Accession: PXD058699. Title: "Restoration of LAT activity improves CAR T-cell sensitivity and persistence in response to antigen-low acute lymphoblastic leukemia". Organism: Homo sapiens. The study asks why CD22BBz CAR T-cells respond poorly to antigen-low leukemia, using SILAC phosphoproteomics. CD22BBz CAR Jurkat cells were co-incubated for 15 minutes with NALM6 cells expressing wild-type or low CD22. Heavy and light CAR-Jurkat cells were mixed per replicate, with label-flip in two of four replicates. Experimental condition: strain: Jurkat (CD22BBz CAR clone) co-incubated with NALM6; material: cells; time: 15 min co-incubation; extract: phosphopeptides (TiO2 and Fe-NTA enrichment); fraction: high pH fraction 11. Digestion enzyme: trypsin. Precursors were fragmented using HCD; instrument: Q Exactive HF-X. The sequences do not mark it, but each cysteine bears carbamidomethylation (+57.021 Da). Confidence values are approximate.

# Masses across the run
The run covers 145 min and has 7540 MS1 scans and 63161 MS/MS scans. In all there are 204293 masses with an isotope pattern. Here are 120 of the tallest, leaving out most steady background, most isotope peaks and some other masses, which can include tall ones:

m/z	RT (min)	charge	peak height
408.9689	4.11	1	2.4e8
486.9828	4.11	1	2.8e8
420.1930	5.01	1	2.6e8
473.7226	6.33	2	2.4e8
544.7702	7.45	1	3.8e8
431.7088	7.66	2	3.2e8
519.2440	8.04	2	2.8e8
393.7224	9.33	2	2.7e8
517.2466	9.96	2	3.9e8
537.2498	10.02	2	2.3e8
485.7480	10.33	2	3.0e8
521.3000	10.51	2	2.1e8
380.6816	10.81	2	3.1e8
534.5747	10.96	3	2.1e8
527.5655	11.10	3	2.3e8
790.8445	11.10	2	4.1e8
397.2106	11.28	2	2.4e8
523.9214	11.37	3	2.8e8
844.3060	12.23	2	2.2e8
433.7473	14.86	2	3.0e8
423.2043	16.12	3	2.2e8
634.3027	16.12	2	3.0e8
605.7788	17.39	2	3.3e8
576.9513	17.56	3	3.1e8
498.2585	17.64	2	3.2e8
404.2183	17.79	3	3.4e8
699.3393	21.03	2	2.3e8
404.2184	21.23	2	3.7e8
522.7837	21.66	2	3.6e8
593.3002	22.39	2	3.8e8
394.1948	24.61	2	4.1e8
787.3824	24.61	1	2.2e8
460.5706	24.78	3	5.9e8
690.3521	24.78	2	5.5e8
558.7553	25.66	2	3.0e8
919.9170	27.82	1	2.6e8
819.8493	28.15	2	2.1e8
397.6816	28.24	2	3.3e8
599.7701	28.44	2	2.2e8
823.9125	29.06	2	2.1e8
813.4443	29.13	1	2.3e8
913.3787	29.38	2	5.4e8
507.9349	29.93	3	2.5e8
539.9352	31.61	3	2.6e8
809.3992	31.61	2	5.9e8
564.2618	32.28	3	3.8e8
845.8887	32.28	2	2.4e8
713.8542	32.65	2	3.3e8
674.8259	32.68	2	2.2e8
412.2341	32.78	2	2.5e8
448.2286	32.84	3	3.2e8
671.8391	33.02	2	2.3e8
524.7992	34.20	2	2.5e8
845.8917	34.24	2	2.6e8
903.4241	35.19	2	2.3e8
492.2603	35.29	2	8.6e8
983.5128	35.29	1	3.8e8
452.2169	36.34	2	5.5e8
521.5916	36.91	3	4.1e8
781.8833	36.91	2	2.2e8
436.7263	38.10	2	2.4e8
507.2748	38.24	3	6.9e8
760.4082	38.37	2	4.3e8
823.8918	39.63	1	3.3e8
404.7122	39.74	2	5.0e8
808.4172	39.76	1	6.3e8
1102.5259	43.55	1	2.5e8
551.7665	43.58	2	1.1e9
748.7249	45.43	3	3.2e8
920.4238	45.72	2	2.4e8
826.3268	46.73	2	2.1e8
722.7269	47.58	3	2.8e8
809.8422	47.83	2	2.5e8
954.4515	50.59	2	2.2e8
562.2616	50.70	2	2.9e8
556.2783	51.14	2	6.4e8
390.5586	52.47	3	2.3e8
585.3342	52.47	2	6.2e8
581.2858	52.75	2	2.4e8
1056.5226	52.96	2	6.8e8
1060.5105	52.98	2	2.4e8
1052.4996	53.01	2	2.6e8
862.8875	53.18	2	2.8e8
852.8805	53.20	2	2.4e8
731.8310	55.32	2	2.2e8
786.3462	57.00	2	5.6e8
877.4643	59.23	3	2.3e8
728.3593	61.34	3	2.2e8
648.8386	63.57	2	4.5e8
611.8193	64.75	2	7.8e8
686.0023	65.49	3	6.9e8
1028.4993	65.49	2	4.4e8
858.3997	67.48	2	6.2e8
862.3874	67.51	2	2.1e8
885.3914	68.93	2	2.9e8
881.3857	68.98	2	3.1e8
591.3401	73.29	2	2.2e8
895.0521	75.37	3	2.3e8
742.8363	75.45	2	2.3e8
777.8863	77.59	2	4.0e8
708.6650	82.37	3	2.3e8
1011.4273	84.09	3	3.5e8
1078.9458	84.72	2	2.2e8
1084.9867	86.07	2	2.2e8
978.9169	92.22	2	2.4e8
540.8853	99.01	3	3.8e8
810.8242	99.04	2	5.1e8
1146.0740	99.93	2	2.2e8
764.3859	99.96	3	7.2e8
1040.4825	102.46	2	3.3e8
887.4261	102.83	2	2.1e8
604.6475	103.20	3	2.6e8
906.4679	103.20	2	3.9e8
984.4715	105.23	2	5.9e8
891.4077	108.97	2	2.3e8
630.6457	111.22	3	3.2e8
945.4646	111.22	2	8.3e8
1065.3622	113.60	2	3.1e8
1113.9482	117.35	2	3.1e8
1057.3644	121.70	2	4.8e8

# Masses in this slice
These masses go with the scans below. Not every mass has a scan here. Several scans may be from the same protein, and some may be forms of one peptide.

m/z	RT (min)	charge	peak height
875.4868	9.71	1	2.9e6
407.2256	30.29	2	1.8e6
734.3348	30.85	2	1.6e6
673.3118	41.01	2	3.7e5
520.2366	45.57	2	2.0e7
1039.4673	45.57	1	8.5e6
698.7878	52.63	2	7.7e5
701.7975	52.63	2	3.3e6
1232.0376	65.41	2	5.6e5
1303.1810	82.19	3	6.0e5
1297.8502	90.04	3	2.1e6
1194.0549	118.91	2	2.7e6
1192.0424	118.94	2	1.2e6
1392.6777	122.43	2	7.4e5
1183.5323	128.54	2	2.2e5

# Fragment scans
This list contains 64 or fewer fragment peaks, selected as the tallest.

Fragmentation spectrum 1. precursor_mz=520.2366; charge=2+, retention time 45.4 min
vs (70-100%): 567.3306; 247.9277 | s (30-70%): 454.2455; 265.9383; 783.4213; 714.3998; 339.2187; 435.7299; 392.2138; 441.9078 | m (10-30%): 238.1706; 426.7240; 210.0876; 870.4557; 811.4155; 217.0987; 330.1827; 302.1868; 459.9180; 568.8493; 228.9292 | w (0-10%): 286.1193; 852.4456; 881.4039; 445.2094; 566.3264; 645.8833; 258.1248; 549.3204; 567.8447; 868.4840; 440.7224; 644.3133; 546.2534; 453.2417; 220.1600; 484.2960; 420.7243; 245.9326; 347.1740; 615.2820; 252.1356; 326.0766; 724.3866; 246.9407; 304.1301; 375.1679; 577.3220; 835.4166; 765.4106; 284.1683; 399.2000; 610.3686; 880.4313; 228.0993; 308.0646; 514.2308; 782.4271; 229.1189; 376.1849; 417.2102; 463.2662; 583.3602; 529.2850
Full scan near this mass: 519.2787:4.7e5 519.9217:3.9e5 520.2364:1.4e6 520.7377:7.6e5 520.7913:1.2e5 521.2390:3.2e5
Fragment ions: y2 at 238.17, y3 at 339.22, y4 at 454.25, y5 at 567.33, y5++ at 284.17, y6 at 714.40, y7 at 881.40, b3 at 326.08, y2-H2O at 220.16, y5-H2O at 549.32, y7-H3PO4 at 783.42, y7-H3PO4++ at 392.21, y8-H3PO4 at 870.46, y8-H3PO4++ at 435.73, b3-H3PO4 at 228.10, b3-H2O at 308.06, b4-H3PO4 at 375.17, internal LD at 229.12, internal FLD at 376.18
Peptide candidates: {"ASS(+79.97)FLDTSK(+4.03)": 0.98}
From: DmX-like protein 1 (DMXL1, Q9Y485)

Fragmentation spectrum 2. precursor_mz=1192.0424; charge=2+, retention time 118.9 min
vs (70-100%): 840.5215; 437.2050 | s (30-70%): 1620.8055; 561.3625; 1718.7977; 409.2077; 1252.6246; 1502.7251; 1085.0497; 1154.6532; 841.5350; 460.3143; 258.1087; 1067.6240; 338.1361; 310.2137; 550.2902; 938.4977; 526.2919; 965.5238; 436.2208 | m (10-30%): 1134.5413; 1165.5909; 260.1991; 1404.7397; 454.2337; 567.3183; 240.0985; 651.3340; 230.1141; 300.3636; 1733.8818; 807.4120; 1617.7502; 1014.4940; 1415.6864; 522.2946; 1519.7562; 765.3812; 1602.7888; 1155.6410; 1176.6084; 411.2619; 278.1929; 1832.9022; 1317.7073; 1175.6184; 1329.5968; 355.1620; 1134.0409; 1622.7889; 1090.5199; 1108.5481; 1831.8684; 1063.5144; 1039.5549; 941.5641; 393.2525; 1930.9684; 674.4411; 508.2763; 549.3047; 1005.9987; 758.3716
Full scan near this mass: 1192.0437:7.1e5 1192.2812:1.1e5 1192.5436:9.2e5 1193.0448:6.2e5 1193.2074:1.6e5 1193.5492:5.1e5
Fragment ions: y2 at 260.20, y4 at 460.31, y5 at 561.36, y6 at 674.44, y8 at 938.50, y9 at 1039.55, b2 at 258.11, b3 at 355.16, b4 at 454.23, b5 at 567.32, y8-H3PO4 at 840.52, y9-H3PO4 at 941.56, y10-H3PO4 at 1108.55, y11-H3PO4 at 1165.59, y12-H3PO4 at 1252.62, y13-H3PO4 at 1415.69, y14-H3PO4 at 1502.73, y15-H3PO4 at 1617.75, y16-H3PO4 at 1718.80, y17-H3PO4 at 1831.87, y18-H3PO4 at 1930.97, y19-H3PO4++ at 1014.49, b2-H2O at 240.10, b3-NH3 at 338.14, b4-H2O at 436.22, b4-NH3 at 437.21, b5-H2O at 549.30, b5-NH3 at 550.29, b6-NH3 at 651.33, b7-H2O at 765.38, a2 at 230.11, internal PVI at 310.21, internal PVIT at 411.26, internal PVITD at 526.29
Peptide candidates: {"QEPVITDSYSGS(+79.97)TPS(+79.97)ITSLIK": 0.75, "QEPVITDSYS(+79.97)GSTPS(+79.97)ITSLIK": 0.15, "QEPVITDSYSGST(+79.97)PS(+79.97)ITSLIK": 0.05}
The site of the modification is ambiguous.
From: DmX-like protein 1 (DMXL1, Q9Y485)

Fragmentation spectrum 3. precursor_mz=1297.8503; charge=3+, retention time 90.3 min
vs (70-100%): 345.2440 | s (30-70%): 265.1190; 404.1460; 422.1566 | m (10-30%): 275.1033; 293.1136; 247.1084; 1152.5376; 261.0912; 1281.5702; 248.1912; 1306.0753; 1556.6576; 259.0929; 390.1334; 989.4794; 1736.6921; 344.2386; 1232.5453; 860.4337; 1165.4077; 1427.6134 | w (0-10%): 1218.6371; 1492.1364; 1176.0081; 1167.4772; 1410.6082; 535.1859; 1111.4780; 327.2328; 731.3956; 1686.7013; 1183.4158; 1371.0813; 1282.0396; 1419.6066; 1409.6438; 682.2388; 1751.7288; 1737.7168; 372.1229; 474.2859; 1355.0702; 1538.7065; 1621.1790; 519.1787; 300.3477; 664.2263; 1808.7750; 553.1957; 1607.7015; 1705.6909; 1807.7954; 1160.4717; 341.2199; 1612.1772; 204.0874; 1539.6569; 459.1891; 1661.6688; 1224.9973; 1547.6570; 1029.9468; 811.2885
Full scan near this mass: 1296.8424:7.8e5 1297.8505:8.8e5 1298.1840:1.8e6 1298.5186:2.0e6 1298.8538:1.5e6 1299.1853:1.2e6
Fragment ions: y2 at 248.19, y3 at 345.24, y4 at 474.29, y6 at 731.40, y7 at 860.43, y8 at 989.48, y9 at 1152.54, y10 at 1281.57, y11 at 1409.64, y12 at 1538.71, y13 at 1705.69, y18++ at 1160.47, y19++ at 1225.00, y21++ at 1355.07, y22++ at 1419.61, b2 at 293.11, b3 at 422.16, b4 at 553.20, b5 at 682.24, b6 at 811.29, b9 at 1183.42, y3-H2O at 327.23, y13-H3PO4 at 1607.70, y15-H3PO4 at 1807.80, y17-H3PO4++ at 1029.95, y18-H3PO4++ at 1111.48, y19-H3PO4++ at 1176.01, y20-H3PO4++ at 1232.55, y21-H3PO4++ at 1306.08, y23-H3PO4++ at 1427.61, y24-H3PO4++ at 1492.14, y25-H3PO4++ at 1556.66, y26-H3PO4++ at 1621.18, y26-NH3++ at 1661.67, y27-H3PO4++ at 1686.70, b2-H2O at 275.10, b3-H2O at 404.15, b4-H2O at 535.19, b5-H2O at 664.23, b9-H2O at 1165.41, a2 at 265.12, internal EE at 259.09, internal EM at 261.09, internal EME-H2O at 372.12, internal EME at 390.13, internal EMEE at 519.18
Peptide candidates: {"EYEMEEENEFLEYNHAES(+79.97)EQEYEEEQEPPK(+4.03)": 0.99}
From: Protein SPT2 homolog (SPTY2D1, Q68D10)

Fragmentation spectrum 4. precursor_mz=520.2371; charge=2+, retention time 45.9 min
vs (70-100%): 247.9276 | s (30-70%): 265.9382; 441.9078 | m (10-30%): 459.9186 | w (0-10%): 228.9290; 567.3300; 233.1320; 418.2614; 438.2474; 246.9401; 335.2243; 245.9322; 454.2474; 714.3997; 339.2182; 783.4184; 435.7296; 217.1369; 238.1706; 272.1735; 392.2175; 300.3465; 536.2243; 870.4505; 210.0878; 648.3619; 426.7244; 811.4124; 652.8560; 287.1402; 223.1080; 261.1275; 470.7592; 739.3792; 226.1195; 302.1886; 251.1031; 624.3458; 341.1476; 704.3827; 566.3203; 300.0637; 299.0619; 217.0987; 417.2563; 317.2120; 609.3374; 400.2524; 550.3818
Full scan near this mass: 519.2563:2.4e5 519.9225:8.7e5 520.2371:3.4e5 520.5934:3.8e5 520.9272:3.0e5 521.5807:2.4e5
Same precursor as scan 1 and at about the same time. The peaks in common include scan 1's y2, y3, y4, y5 and y6.
Fragment ions: y2 at 238.17, y3 at 339.22, y4 at 454.25, y5 at 567.33, y6 at 714.40, y7-H3PO4 at 783.42, y7-H3PO4++ at 392.22, y8-H3PO4 at 870.45, y8-H3PO4++ at 435.73
Peptide candidates: {"ASS(+79.97)FLDTSK(+4.03)": 0.60, "AS(+79.97)SFLDTSK(+4.03)": 0.30}
The site of the modification is ambiguous.
From: DmX-like protein 1 (DMXL1, Q9Y485)

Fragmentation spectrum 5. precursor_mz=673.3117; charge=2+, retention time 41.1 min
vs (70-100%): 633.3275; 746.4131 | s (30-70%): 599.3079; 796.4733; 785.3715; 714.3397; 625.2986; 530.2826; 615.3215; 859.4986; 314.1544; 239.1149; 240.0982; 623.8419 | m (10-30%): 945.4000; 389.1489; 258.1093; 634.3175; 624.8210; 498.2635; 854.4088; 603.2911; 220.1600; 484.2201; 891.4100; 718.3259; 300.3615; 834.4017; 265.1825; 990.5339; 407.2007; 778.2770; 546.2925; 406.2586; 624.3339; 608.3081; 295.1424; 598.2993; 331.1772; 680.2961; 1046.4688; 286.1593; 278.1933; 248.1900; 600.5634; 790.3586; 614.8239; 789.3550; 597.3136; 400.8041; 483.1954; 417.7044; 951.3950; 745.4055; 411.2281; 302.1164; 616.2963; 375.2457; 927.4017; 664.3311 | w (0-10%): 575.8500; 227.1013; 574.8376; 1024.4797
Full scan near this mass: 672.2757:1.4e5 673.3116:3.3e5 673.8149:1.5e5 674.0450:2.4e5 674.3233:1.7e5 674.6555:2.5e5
Fragment ions: y2 at 265.18, y5 at 546.29, y6 at 633.33, y7 at 746.41, y8 at 859.50, y9 at 990.53, y6-NH3 at 616.30, y10-H3PO4++ at 530.28, b3-H3PO4 at 258.11, b4-H3PO4 at 389.15, b6-H3PO4 at 615.32
Peptide candidates: {"STS(+79.97)MLISSGHNK(+4.03)": 0.90, "S(+79.97)TSMLISSGHNK(+4.03)": 0.05}
The site of the modification is ambiguous.
From: DmX-like protein 1 (DMXL1, Q9Y485)

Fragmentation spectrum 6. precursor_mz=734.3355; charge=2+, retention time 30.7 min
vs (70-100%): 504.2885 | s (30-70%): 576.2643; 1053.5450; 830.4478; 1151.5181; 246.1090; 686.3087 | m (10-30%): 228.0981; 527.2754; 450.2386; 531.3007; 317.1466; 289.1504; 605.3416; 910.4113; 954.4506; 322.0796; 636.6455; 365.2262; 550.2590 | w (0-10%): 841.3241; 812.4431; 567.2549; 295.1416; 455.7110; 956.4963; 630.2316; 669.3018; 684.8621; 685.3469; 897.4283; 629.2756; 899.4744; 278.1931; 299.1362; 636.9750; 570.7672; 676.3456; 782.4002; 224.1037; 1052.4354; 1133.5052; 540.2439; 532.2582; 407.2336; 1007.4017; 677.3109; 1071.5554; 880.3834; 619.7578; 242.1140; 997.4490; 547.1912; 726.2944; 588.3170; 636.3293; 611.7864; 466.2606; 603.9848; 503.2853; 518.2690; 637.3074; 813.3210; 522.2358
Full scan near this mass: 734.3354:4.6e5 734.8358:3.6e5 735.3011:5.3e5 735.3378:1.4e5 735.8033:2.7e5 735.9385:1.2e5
Fragment ions: y3 at 407.23, y4 at 504.29, y5 at 605.34, y7 at 830.45, y8 at 997.45, y10 at 1151.52, y10++ at 576.26, y11++ at 611.79, b3 at 246.11, b4 at 317.15, y7-H2O at 812.44, y8-H3PO4 at 899.47, y8-H3PO4++ at 450.24, y9-H3PO4 at 956.50, y10-H3PO4 at 1053.55, y10-H2O at 1133.51, y10-H3PO4++ at 527.28, y10-H2O++ at 567.25, b3-H2O at 228.10, b4-H2O at 299.14, b7-H3PO4 at 540.24, a4 at 289.15, parent-H3PO4++ at 685.35, internal PGS(+79.97) at 322.08, internal PGS(+79.97)PQ at 547.19
Peptide candidates: {"TSGAPGS(+79.97)PQTPPER(+6.02)": 0.99}
From: Protein HEXIM2 (HEXIM2, Q96MH2)

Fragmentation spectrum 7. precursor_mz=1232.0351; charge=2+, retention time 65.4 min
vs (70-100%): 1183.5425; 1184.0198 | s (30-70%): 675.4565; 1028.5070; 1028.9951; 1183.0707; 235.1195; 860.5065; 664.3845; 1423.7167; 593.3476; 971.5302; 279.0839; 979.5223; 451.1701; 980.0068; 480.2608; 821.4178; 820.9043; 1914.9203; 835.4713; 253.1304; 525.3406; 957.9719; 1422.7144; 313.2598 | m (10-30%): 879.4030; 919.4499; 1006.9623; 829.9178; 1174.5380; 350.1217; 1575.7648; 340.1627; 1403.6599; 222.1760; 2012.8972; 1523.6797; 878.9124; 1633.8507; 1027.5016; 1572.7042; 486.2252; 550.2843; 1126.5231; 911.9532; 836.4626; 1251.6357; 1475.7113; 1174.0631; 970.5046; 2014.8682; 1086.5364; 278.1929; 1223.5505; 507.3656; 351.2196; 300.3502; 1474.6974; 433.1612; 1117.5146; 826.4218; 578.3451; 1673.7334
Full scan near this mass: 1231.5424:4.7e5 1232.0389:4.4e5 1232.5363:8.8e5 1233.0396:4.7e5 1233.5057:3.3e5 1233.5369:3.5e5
Fragment ions: y2 at 222.18, y3 at 351.22, y4 at 480.26, y5 at 593.35, y6 at 664.38, y8 at 860.51, y9 at 1027.50, y14 at 1572.70, y15 at 1673.73, y18 at 2012.90, y18++ at 1006.96, b2 at 279.08, b3 at 350.12, b4 at 451.17, y15-H3PO4 at 1575.76, y18-H3PO4 at 1914.92, y18-H3PO4++ at 957.97, b4-H2O at 433.16, b19-H3PO4 at 2014.87, internal PNQ at 340.16
Peptide candidates: {"MM(+15.99)ATPNQTACNAES(+79.97)PVALEEAK(+4.03)": 0.65, "M(+15.99)MATPNQTACNAES(+79.97)PVALEEAK(+4.03)": 0.30}
The site of the modification is ambiguous.
From: Protein HEXIM2 (HEXIM2, Q96MH2)

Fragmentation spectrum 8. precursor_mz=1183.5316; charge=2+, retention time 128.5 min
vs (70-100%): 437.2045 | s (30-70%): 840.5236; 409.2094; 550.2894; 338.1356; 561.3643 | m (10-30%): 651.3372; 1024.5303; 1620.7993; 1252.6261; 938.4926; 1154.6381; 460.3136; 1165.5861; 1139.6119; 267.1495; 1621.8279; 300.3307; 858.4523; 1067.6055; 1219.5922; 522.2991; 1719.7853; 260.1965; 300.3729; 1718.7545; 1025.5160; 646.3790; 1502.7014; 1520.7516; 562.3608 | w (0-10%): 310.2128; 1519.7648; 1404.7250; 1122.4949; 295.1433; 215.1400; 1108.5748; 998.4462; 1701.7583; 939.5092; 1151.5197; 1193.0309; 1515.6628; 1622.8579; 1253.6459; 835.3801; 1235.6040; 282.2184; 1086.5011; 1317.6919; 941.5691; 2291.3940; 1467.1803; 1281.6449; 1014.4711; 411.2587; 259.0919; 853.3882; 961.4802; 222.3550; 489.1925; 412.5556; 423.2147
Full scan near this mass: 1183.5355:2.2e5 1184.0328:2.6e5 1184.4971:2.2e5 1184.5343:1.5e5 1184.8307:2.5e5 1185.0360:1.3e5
Fragment ions: y2 at 260.20, y4 at 460.31, y5 at 561.36, y8 at 938.49, b3 at 338.14, b4 at 437.20, b5 at 550.29, b6 at 651.34, b8 at 853.39, y8-H3PO4 at 840.52, y9-H3PO4 at 941.57, y10-H3PO4 at 1108.57, y11-H3PO4 at 1165.59, y12-H3PO4 at 1252.63, b8-H2O at 835.38, b9-H2O at 998.45, a4 at 409.21, internal IT at 215.14, internal PVI at 310.21, internal PVIT at 411.26
Peptide candidates: {"(-17.03)-QEPVITDSYSGS(+79.97)TPS(+79.97)ITSLIK": 0.85, "(-17.03)-QEPVITDSYSGST(+79.97)PS(+79.97)ITSLIK": 0.05}
The site of the modification is ambiguous.
From: DmX-like protein 1 (DMXL1, Q9Y485)

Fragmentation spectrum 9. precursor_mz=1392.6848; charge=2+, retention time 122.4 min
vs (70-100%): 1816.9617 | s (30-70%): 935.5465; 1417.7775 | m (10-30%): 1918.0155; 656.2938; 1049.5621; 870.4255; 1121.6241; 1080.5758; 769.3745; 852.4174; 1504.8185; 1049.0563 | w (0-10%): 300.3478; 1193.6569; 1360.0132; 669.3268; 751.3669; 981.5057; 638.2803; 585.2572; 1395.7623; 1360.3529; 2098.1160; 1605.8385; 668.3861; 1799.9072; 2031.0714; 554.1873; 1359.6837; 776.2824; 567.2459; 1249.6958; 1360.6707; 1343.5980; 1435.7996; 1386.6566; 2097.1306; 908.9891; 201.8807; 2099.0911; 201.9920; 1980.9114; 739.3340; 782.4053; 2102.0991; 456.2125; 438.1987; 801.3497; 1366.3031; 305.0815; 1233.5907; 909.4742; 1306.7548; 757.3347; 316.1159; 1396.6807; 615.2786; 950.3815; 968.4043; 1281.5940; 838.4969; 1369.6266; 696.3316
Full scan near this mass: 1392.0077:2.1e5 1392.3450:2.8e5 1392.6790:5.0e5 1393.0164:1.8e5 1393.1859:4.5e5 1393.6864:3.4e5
Fragment ions: y5 at 668.39, y7 at 838.50, y8 at 935.55, y9 at 1121.62, y10 at 1249.70, y12 at 1417.78, y13 at 1504.82, y14 at 1605.84, y16 at 1816.96, y16++ at 908.99, y17 at 1918.02, y18 at 2031.07, y19 at 2102.10, b5 at 554.19, b9 at 968.40, y16-NH3 at 1799.91, b5-H3PO4 at 456.21, b6-H3PO4 at 585.26, b7-H3PO4 at 656.29, b8-H3PO4 at 769.37, b9-H3PO4 at 870.43, b9-H2O at 950.38, internal DEA at 316.12
Peptide candidates: {"T(+79.97)GSLDEALTPNTSPAQWPGITCLIR(+6.02)": 0.55, "TGS(+79.97)LDEALTPNTSPAQWPGITCLIR(+6.02)": 0.35}
The site of the modification is ambiguous.
From: DmX-like protein 1 (DMXL1, Q9Y485)

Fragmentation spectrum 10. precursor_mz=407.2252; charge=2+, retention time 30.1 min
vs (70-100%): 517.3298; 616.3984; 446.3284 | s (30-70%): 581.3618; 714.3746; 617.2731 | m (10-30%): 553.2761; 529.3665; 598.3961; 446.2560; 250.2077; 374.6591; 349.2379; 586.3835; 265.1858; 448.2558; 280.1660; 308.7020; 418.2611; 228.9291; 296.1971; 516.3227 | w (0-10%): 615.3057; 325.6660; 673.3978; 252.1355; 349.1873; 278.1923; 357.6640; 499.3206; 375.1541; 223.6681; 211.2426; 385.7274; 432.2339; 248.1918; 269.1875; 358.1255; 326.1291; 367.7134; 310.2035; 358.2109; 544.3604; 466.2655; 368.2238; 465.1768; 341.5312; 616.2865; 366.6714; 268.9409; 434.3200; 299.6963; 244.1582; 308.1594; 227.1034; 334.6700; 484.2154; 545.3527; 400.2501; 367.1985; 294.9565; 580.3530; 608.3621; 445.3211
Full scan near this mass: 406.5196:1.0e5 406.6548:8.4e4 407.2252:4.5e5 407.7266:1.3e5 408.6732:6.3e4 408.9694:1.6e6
Fragment ions: none made
Peptide candidates: unassigned

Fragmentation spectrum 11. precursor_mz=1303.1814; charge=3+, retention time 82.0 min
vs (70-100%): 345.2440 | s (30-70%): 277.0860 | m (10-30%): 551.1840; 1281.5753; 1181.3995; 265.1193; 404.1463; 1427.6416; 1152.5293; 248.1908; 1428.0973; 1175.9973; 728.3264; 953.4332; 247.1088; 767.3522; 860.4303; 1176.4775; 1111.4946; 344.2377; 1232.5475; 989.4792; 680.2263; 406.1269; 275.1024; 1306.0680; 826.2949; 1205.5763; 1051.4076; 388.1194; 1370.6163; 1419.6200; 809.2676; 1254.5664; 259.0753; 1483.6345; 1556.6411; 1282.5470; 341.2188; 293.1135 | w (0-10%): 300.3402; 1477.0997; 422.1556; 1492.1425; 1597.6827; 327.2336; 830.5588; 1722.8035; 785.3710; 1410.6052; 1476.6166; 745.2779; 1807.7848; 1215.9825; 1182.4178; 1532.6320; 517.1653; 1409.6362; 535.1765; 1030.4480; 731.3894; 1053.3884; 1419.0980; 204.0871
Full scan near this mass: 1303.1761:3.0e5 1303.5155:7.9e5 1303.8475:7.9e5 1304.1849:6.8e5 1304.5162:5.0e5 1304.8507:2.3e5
Compared with scan 3, the neutral mass is about 15.99 Da heavier. The peaks in common include scan 3's y2, y3, y6, y7, y8, y9, y10 and y11.
Fragment ions: y2 at 248.19, y3 at 345.24, y6 at 731.39, y7 at 860.43, y8 at 989.48, y9 at 1152.53, y10 at 1281.58, y11 at 1409.64, y23++ at 1476.62, b2 at 293.11, b3 at 422.16, y3-H2O at 327.23, y15-H3PO4 at 1807.78, y19-H3PO4++ at 1176.00, y19-H2O++ at 1215.98, y20-H3PO4++ at 1232.55, y21-H3PO4++ at 1306.07, y24-H3PO4++ at 1492.14, b2-H2O at 275.10, b3-H2O at 404.15, b4-H2O at 551.18, b5-H2O at 680.23, b6-H2O at 809.27, b9-H2O at 1181.40, a2 at 265.12, internal EM(+15.99)-H2O at 259.08, internal EM(+15.99) at 277.09, internal EM(+15.99)E-H2O at 388.12, internal EM(+15.99)E at 406.13
Peptide candidates: {"EYEM(+15.99)EEENEFLEYNHAES(+79.97)EQEYEEEQEPPK(+4.03)": 0.99}
From: Protein SPT2 homolog (SPTY2D1, Q68D10)

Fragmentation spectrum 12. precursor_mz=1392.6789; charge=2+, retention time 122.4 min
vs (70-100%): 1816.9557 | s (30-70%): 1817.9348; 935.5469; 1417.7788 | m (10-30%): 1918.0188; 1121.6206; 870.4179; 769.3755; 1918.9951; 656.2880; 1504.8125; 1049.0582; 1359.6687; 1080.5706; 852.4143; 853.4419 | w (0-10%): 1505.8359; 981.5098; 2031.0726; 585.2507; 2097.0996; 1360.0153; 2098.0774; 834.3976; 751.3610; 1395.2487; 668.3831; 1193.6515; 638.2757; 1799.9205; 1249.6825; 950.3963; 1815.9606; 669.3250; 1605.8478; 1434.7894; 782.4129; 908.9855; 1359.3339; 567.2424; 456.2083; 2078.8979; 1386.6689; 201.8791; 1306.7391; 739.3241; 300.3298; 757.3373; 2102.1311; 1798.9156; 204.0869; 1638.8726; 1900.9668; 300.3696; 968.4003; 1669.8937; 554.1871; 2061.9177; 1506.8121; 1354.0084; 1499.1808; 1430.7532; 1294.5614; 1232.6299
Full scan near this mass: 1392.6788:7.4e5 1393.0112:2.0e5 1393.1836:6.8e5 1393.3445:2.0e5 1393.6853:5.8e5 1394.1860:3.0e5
Fragment ions: y5 at 668.38, y8 at 935.55, y9 at 1121.62, y10 at 1249.68, y12 at 1417.78, y13 at 1504.81, y14 at 1605.85, y16 at 1816.96, y16++ at 908.99, y17 at 1918.02, y18 at 2031.07, y19 at 2102.13, b5 at 554.19, b9 at 968.40, y16-H2O at 1798.92, y16-NH3 at 1799.92, y17-NH3 at 1900.97, b5-H3PO4 at 456.21, b6-H3PO4 at 585.25, b7-H3PO4 at 656.29, b8-H3PO4 at 769.38, b9-H3PO4 at 870.42, b9-H2O at 950.40
Peptide candidates: {"T(+79.97)GSLDEALTPNTSPAQWPGITCLIR(+6.02)": 0.65, "TGS(+79.97)LDEALTPNTSPAQWPGITCLIR(+6.02)": 0.35}
The site of the modification is ambiguous.
From: DmX-like protein 1 (DMXL1, Q9Y485)

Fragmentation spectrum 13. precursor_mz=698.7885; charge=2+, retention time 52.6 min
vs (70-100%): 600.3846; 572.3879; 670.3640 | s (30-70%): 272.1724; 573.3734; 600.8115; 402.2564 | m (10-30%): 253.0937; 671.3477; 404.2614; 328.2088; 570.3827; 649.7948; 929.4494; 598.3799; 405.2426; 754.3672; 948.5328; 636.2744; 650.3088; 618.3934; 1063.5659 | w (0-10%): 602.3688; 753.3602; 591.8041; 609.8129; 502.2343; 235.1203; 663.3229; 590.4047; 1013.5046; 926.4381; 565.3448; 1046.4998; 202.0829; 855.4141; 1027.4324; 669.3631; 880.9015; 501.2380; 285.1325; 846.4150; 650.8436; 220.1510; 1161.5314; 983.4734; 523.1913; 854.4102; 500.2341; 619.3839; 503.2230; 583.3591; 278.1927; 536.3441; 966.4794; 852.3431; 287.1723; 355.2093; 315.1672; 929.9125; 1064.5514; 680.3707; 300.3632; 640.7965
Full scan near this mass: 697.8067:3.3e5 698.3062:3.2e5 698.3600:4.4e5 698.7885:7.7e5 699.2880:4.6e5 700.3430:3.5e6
Fragment ions: y2 at 272.17, y5 at 663.32, b2 at 253.09, y3-H3PO4 at 355.21, y5-H3PO4 at 565.34, y10-H3PO4 at 1046.50, y11-H3PO4 at 1161.53, b6-H3PO4 at 523.19, b7-H3PO4 at 636.27, b9-H3PO4 at 846.42, b10-H3PO4 at 1027.43, parent-H3PO4++ at 649.79
Peptide candidates: {"HDSGGS(+79.97)LPLT(+79.97)PR": 0.65, "HDS(+79.97)GGSLPLT(+79.97)PR": 0.30}
The site of the modification is ambiguous.
From: Protein HEXIM2 (HEXIM2, Q96MH2)

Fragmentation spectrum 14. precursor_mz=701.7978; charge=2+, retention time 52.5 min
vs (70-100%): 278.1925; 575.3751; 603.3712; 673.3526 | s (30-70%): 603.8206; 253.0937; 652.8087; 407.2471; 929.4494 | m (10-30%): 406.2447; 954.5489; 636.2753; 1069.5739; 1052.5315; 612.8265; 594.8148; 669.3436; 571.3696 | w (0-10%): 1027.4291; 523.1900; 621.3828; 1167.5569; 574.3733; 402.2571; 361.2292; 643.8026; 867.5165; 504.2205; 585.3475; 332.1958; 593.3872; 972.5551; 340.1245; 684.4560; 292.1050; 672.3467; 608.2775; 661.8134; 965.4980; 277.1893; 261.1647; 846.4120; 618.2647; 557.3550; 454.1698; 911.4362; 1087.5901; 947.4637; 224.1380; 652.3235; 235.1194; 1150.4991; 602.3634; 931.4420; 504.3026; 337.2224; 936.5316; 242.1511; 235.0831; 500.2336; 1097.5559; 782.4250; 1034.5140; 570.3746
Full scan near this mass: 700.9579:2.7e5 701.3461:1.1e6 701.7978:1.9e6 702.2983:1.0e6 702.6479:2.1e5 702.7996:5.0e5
Fragment ions: y2 at 278.19, y5 at 669.34, y6 at 782.43, y10 at 1150.50, b2 at 253.09, b3 at 340.12, b5 at 454.17, y2-NH3 at 261.16, y3-H3PO4 at 361.23, y5-H3PO4 at 571.37, y5-NH3 at 652.32, y6-H3PO4 at 684.46, y9-H3PO4 at 965.50, y10-H3PO4 at 1052.53, y11-H3PO4 at 1167.56, b2-H2O at 235.08, b6-H3PO4 at 523.19, b7-H3PO4 at 636.28, b9-H3PO4 at 846.41, b10-H3PO4 at 1027.43, parent-H3PO4++ at 652.81
Peptide candidates: {"HDSGGS(+79.97)LPLT(+79.97)PR(+6.02)": 0.99}
From: Protein HEXIM2 (HEXIM2, Q96MH2)

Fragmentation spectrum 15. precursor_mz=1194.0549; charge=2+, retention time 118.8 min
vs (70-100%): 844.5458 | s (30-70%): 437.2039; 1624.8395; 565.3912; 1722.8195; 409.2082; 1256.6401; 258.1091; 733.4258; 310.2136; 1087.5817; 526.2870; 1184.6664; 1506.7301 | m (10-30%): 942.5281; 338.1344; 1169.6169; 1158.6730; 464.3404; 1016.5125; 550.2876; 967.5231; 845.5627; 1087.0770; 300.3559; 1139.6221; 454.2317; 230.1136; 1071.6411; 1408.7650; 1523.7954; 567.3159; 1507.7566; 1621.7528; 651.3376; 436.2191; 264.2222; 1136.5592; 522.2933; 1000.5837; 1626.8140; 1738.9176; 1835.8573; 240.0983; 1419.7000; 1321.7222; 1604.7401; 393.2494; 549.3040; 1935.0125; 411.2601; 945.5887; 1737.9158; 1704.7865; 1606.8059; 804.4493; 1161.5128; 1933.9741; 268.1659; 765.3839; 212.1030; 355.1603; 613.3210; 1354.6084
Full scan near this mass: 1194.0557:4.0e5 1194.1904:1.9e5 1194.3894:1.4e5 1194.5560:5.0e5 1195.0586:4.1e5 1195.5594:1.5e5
Fragment ions: y2 at 264.22, y4 at 464.34, y5 at 565.39, y8 at 942.53, y12 at 1354.61, y14 at 1604.74, b2 at 258.11, b3 at 355.16, b4 at 454.23, b5 at 567.32, y8-H3PO4 at 844.55, y9-H3PO4 at 945.59, y11-H3PO4 at 1169.62, y12-H3PO4 at 1256.64, y13-H3PO4 at 1419.70, y14-H3PO4 at 1506.73, y15-H3PO4 at 1621.75, y16-H3PO4 at 1722.82, y19-H3PO4++ at 1016.51, b2-H2O at 240.10, b3-NH3 at 338.13, b4-H2O at 436.22, b4-NH3 at 437.20, b5-H2O at 549.30, b5-NH3 at 550.29, b6-NH3 at 651.34, b7-H2O at 765.38, a2 at 230.11, internal PVI at 310.21, internal PVIT at 411.26, internal PVITD at 526.29, internal PVITDS at 613.32
Peptide candidates: {"QEPVITDSYSGS(+79.97)TPS(+79.97)ITSLIK(+4.03)": 0.65, "QEPVITDSYSGST(+79.97)PS(+79.97)ITSLIK(+4.03)": 0.20, "QEPVITDSYS(+79.97)GSTPS(+79.97)ITSLIK(+4.03)": 0.10}
The site of the modification is ambiguous.
From: DmX-like protein 1 (DMXL1, Q9Y485)

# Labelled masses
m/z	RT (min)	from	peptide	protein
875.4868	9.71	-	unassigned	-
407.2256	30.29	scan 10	unassigned	-
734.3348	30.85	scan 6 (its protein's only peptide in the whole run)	TSGAPGS(+79.97)PQTPPER(+6.02)	HEXIM2 (rests on one peptide)
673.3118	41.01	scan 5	STS(+79.97)MLISSGHNK(+4.03) (site uncertain)	DMXL1
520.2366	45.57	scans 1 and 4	ASS(+79.97)FLDTSK(+4.03)	DMXL1
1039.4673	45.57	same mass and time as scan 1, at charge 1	ASS(+79.97)FLDTSK(+4.03)	DMXL1
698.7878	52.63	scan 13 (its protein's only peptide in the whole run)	HDSGGS(+79.97)LPLT(+79.97)PR (site uncertain)	HEXIM2 (rests on one peptide)
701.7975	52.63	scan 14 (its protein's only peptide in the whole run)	HDSGGS(+79.97)LPLT(+79.97)PR(+6.02)	HEXIM2 (rests on one peptide)
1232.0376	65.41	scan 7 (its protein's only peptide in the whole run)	MM(+15.99)ATPNQTACNAES(+79.97)PVALEEAK(+4.03) (site uncertain)	HEXIM2 (rests on one peptide)
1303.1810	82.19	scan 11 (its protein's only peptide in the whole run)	EYEM(+15.99)EEENEFLEYNHAES(+79.97)EQEYEEEQEPPK(+4.03)	SPTY2D1 (rests on one peptide)
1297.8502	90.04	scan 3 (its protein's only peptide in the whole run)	EYEMEEENEFLEYNHAES(+79.97)EQEYEEEQEPPK(+4.03)	SPTY2D1 (rests on one peptide)
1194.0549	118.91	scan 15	QEPVITDSYSGS(+79.97)TPS(+79.97)ITSLIK(+4.03) (site uncertain)	DMXL1
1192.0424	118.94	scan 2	QEPVITDSYSGS(+79.97)TPS(+79.97)ITSLIK (site uncertain)	DMXL1
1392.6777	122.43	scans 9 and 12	T(+79.97)GSLDEALTPNTSPAQWPGITCLIR(+6.02) (site uncertain)	DMXL1
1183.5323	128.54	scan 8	(-17.03)-QEPVITDSYSGS(+79.97)TPS(+79.97)ITSLIK (site uncertain)	DMXL1

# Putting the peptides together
- Scans 1, 2, 4, 5, 8, 9, 12 and 15: 4 peptides of DmX-like protein 1 (DMXL1, Q9Y485). These scans cover residues 572-583, 1247-1267, 1894-1902 and 2278-2302 of its 3027 residues.
- Scans 6, 7, 13 and 14: 3 peptides of Protein HEXIM2 (HEXIM2, Q96MH2). These scans cover residues 1-48 of its 286 residues.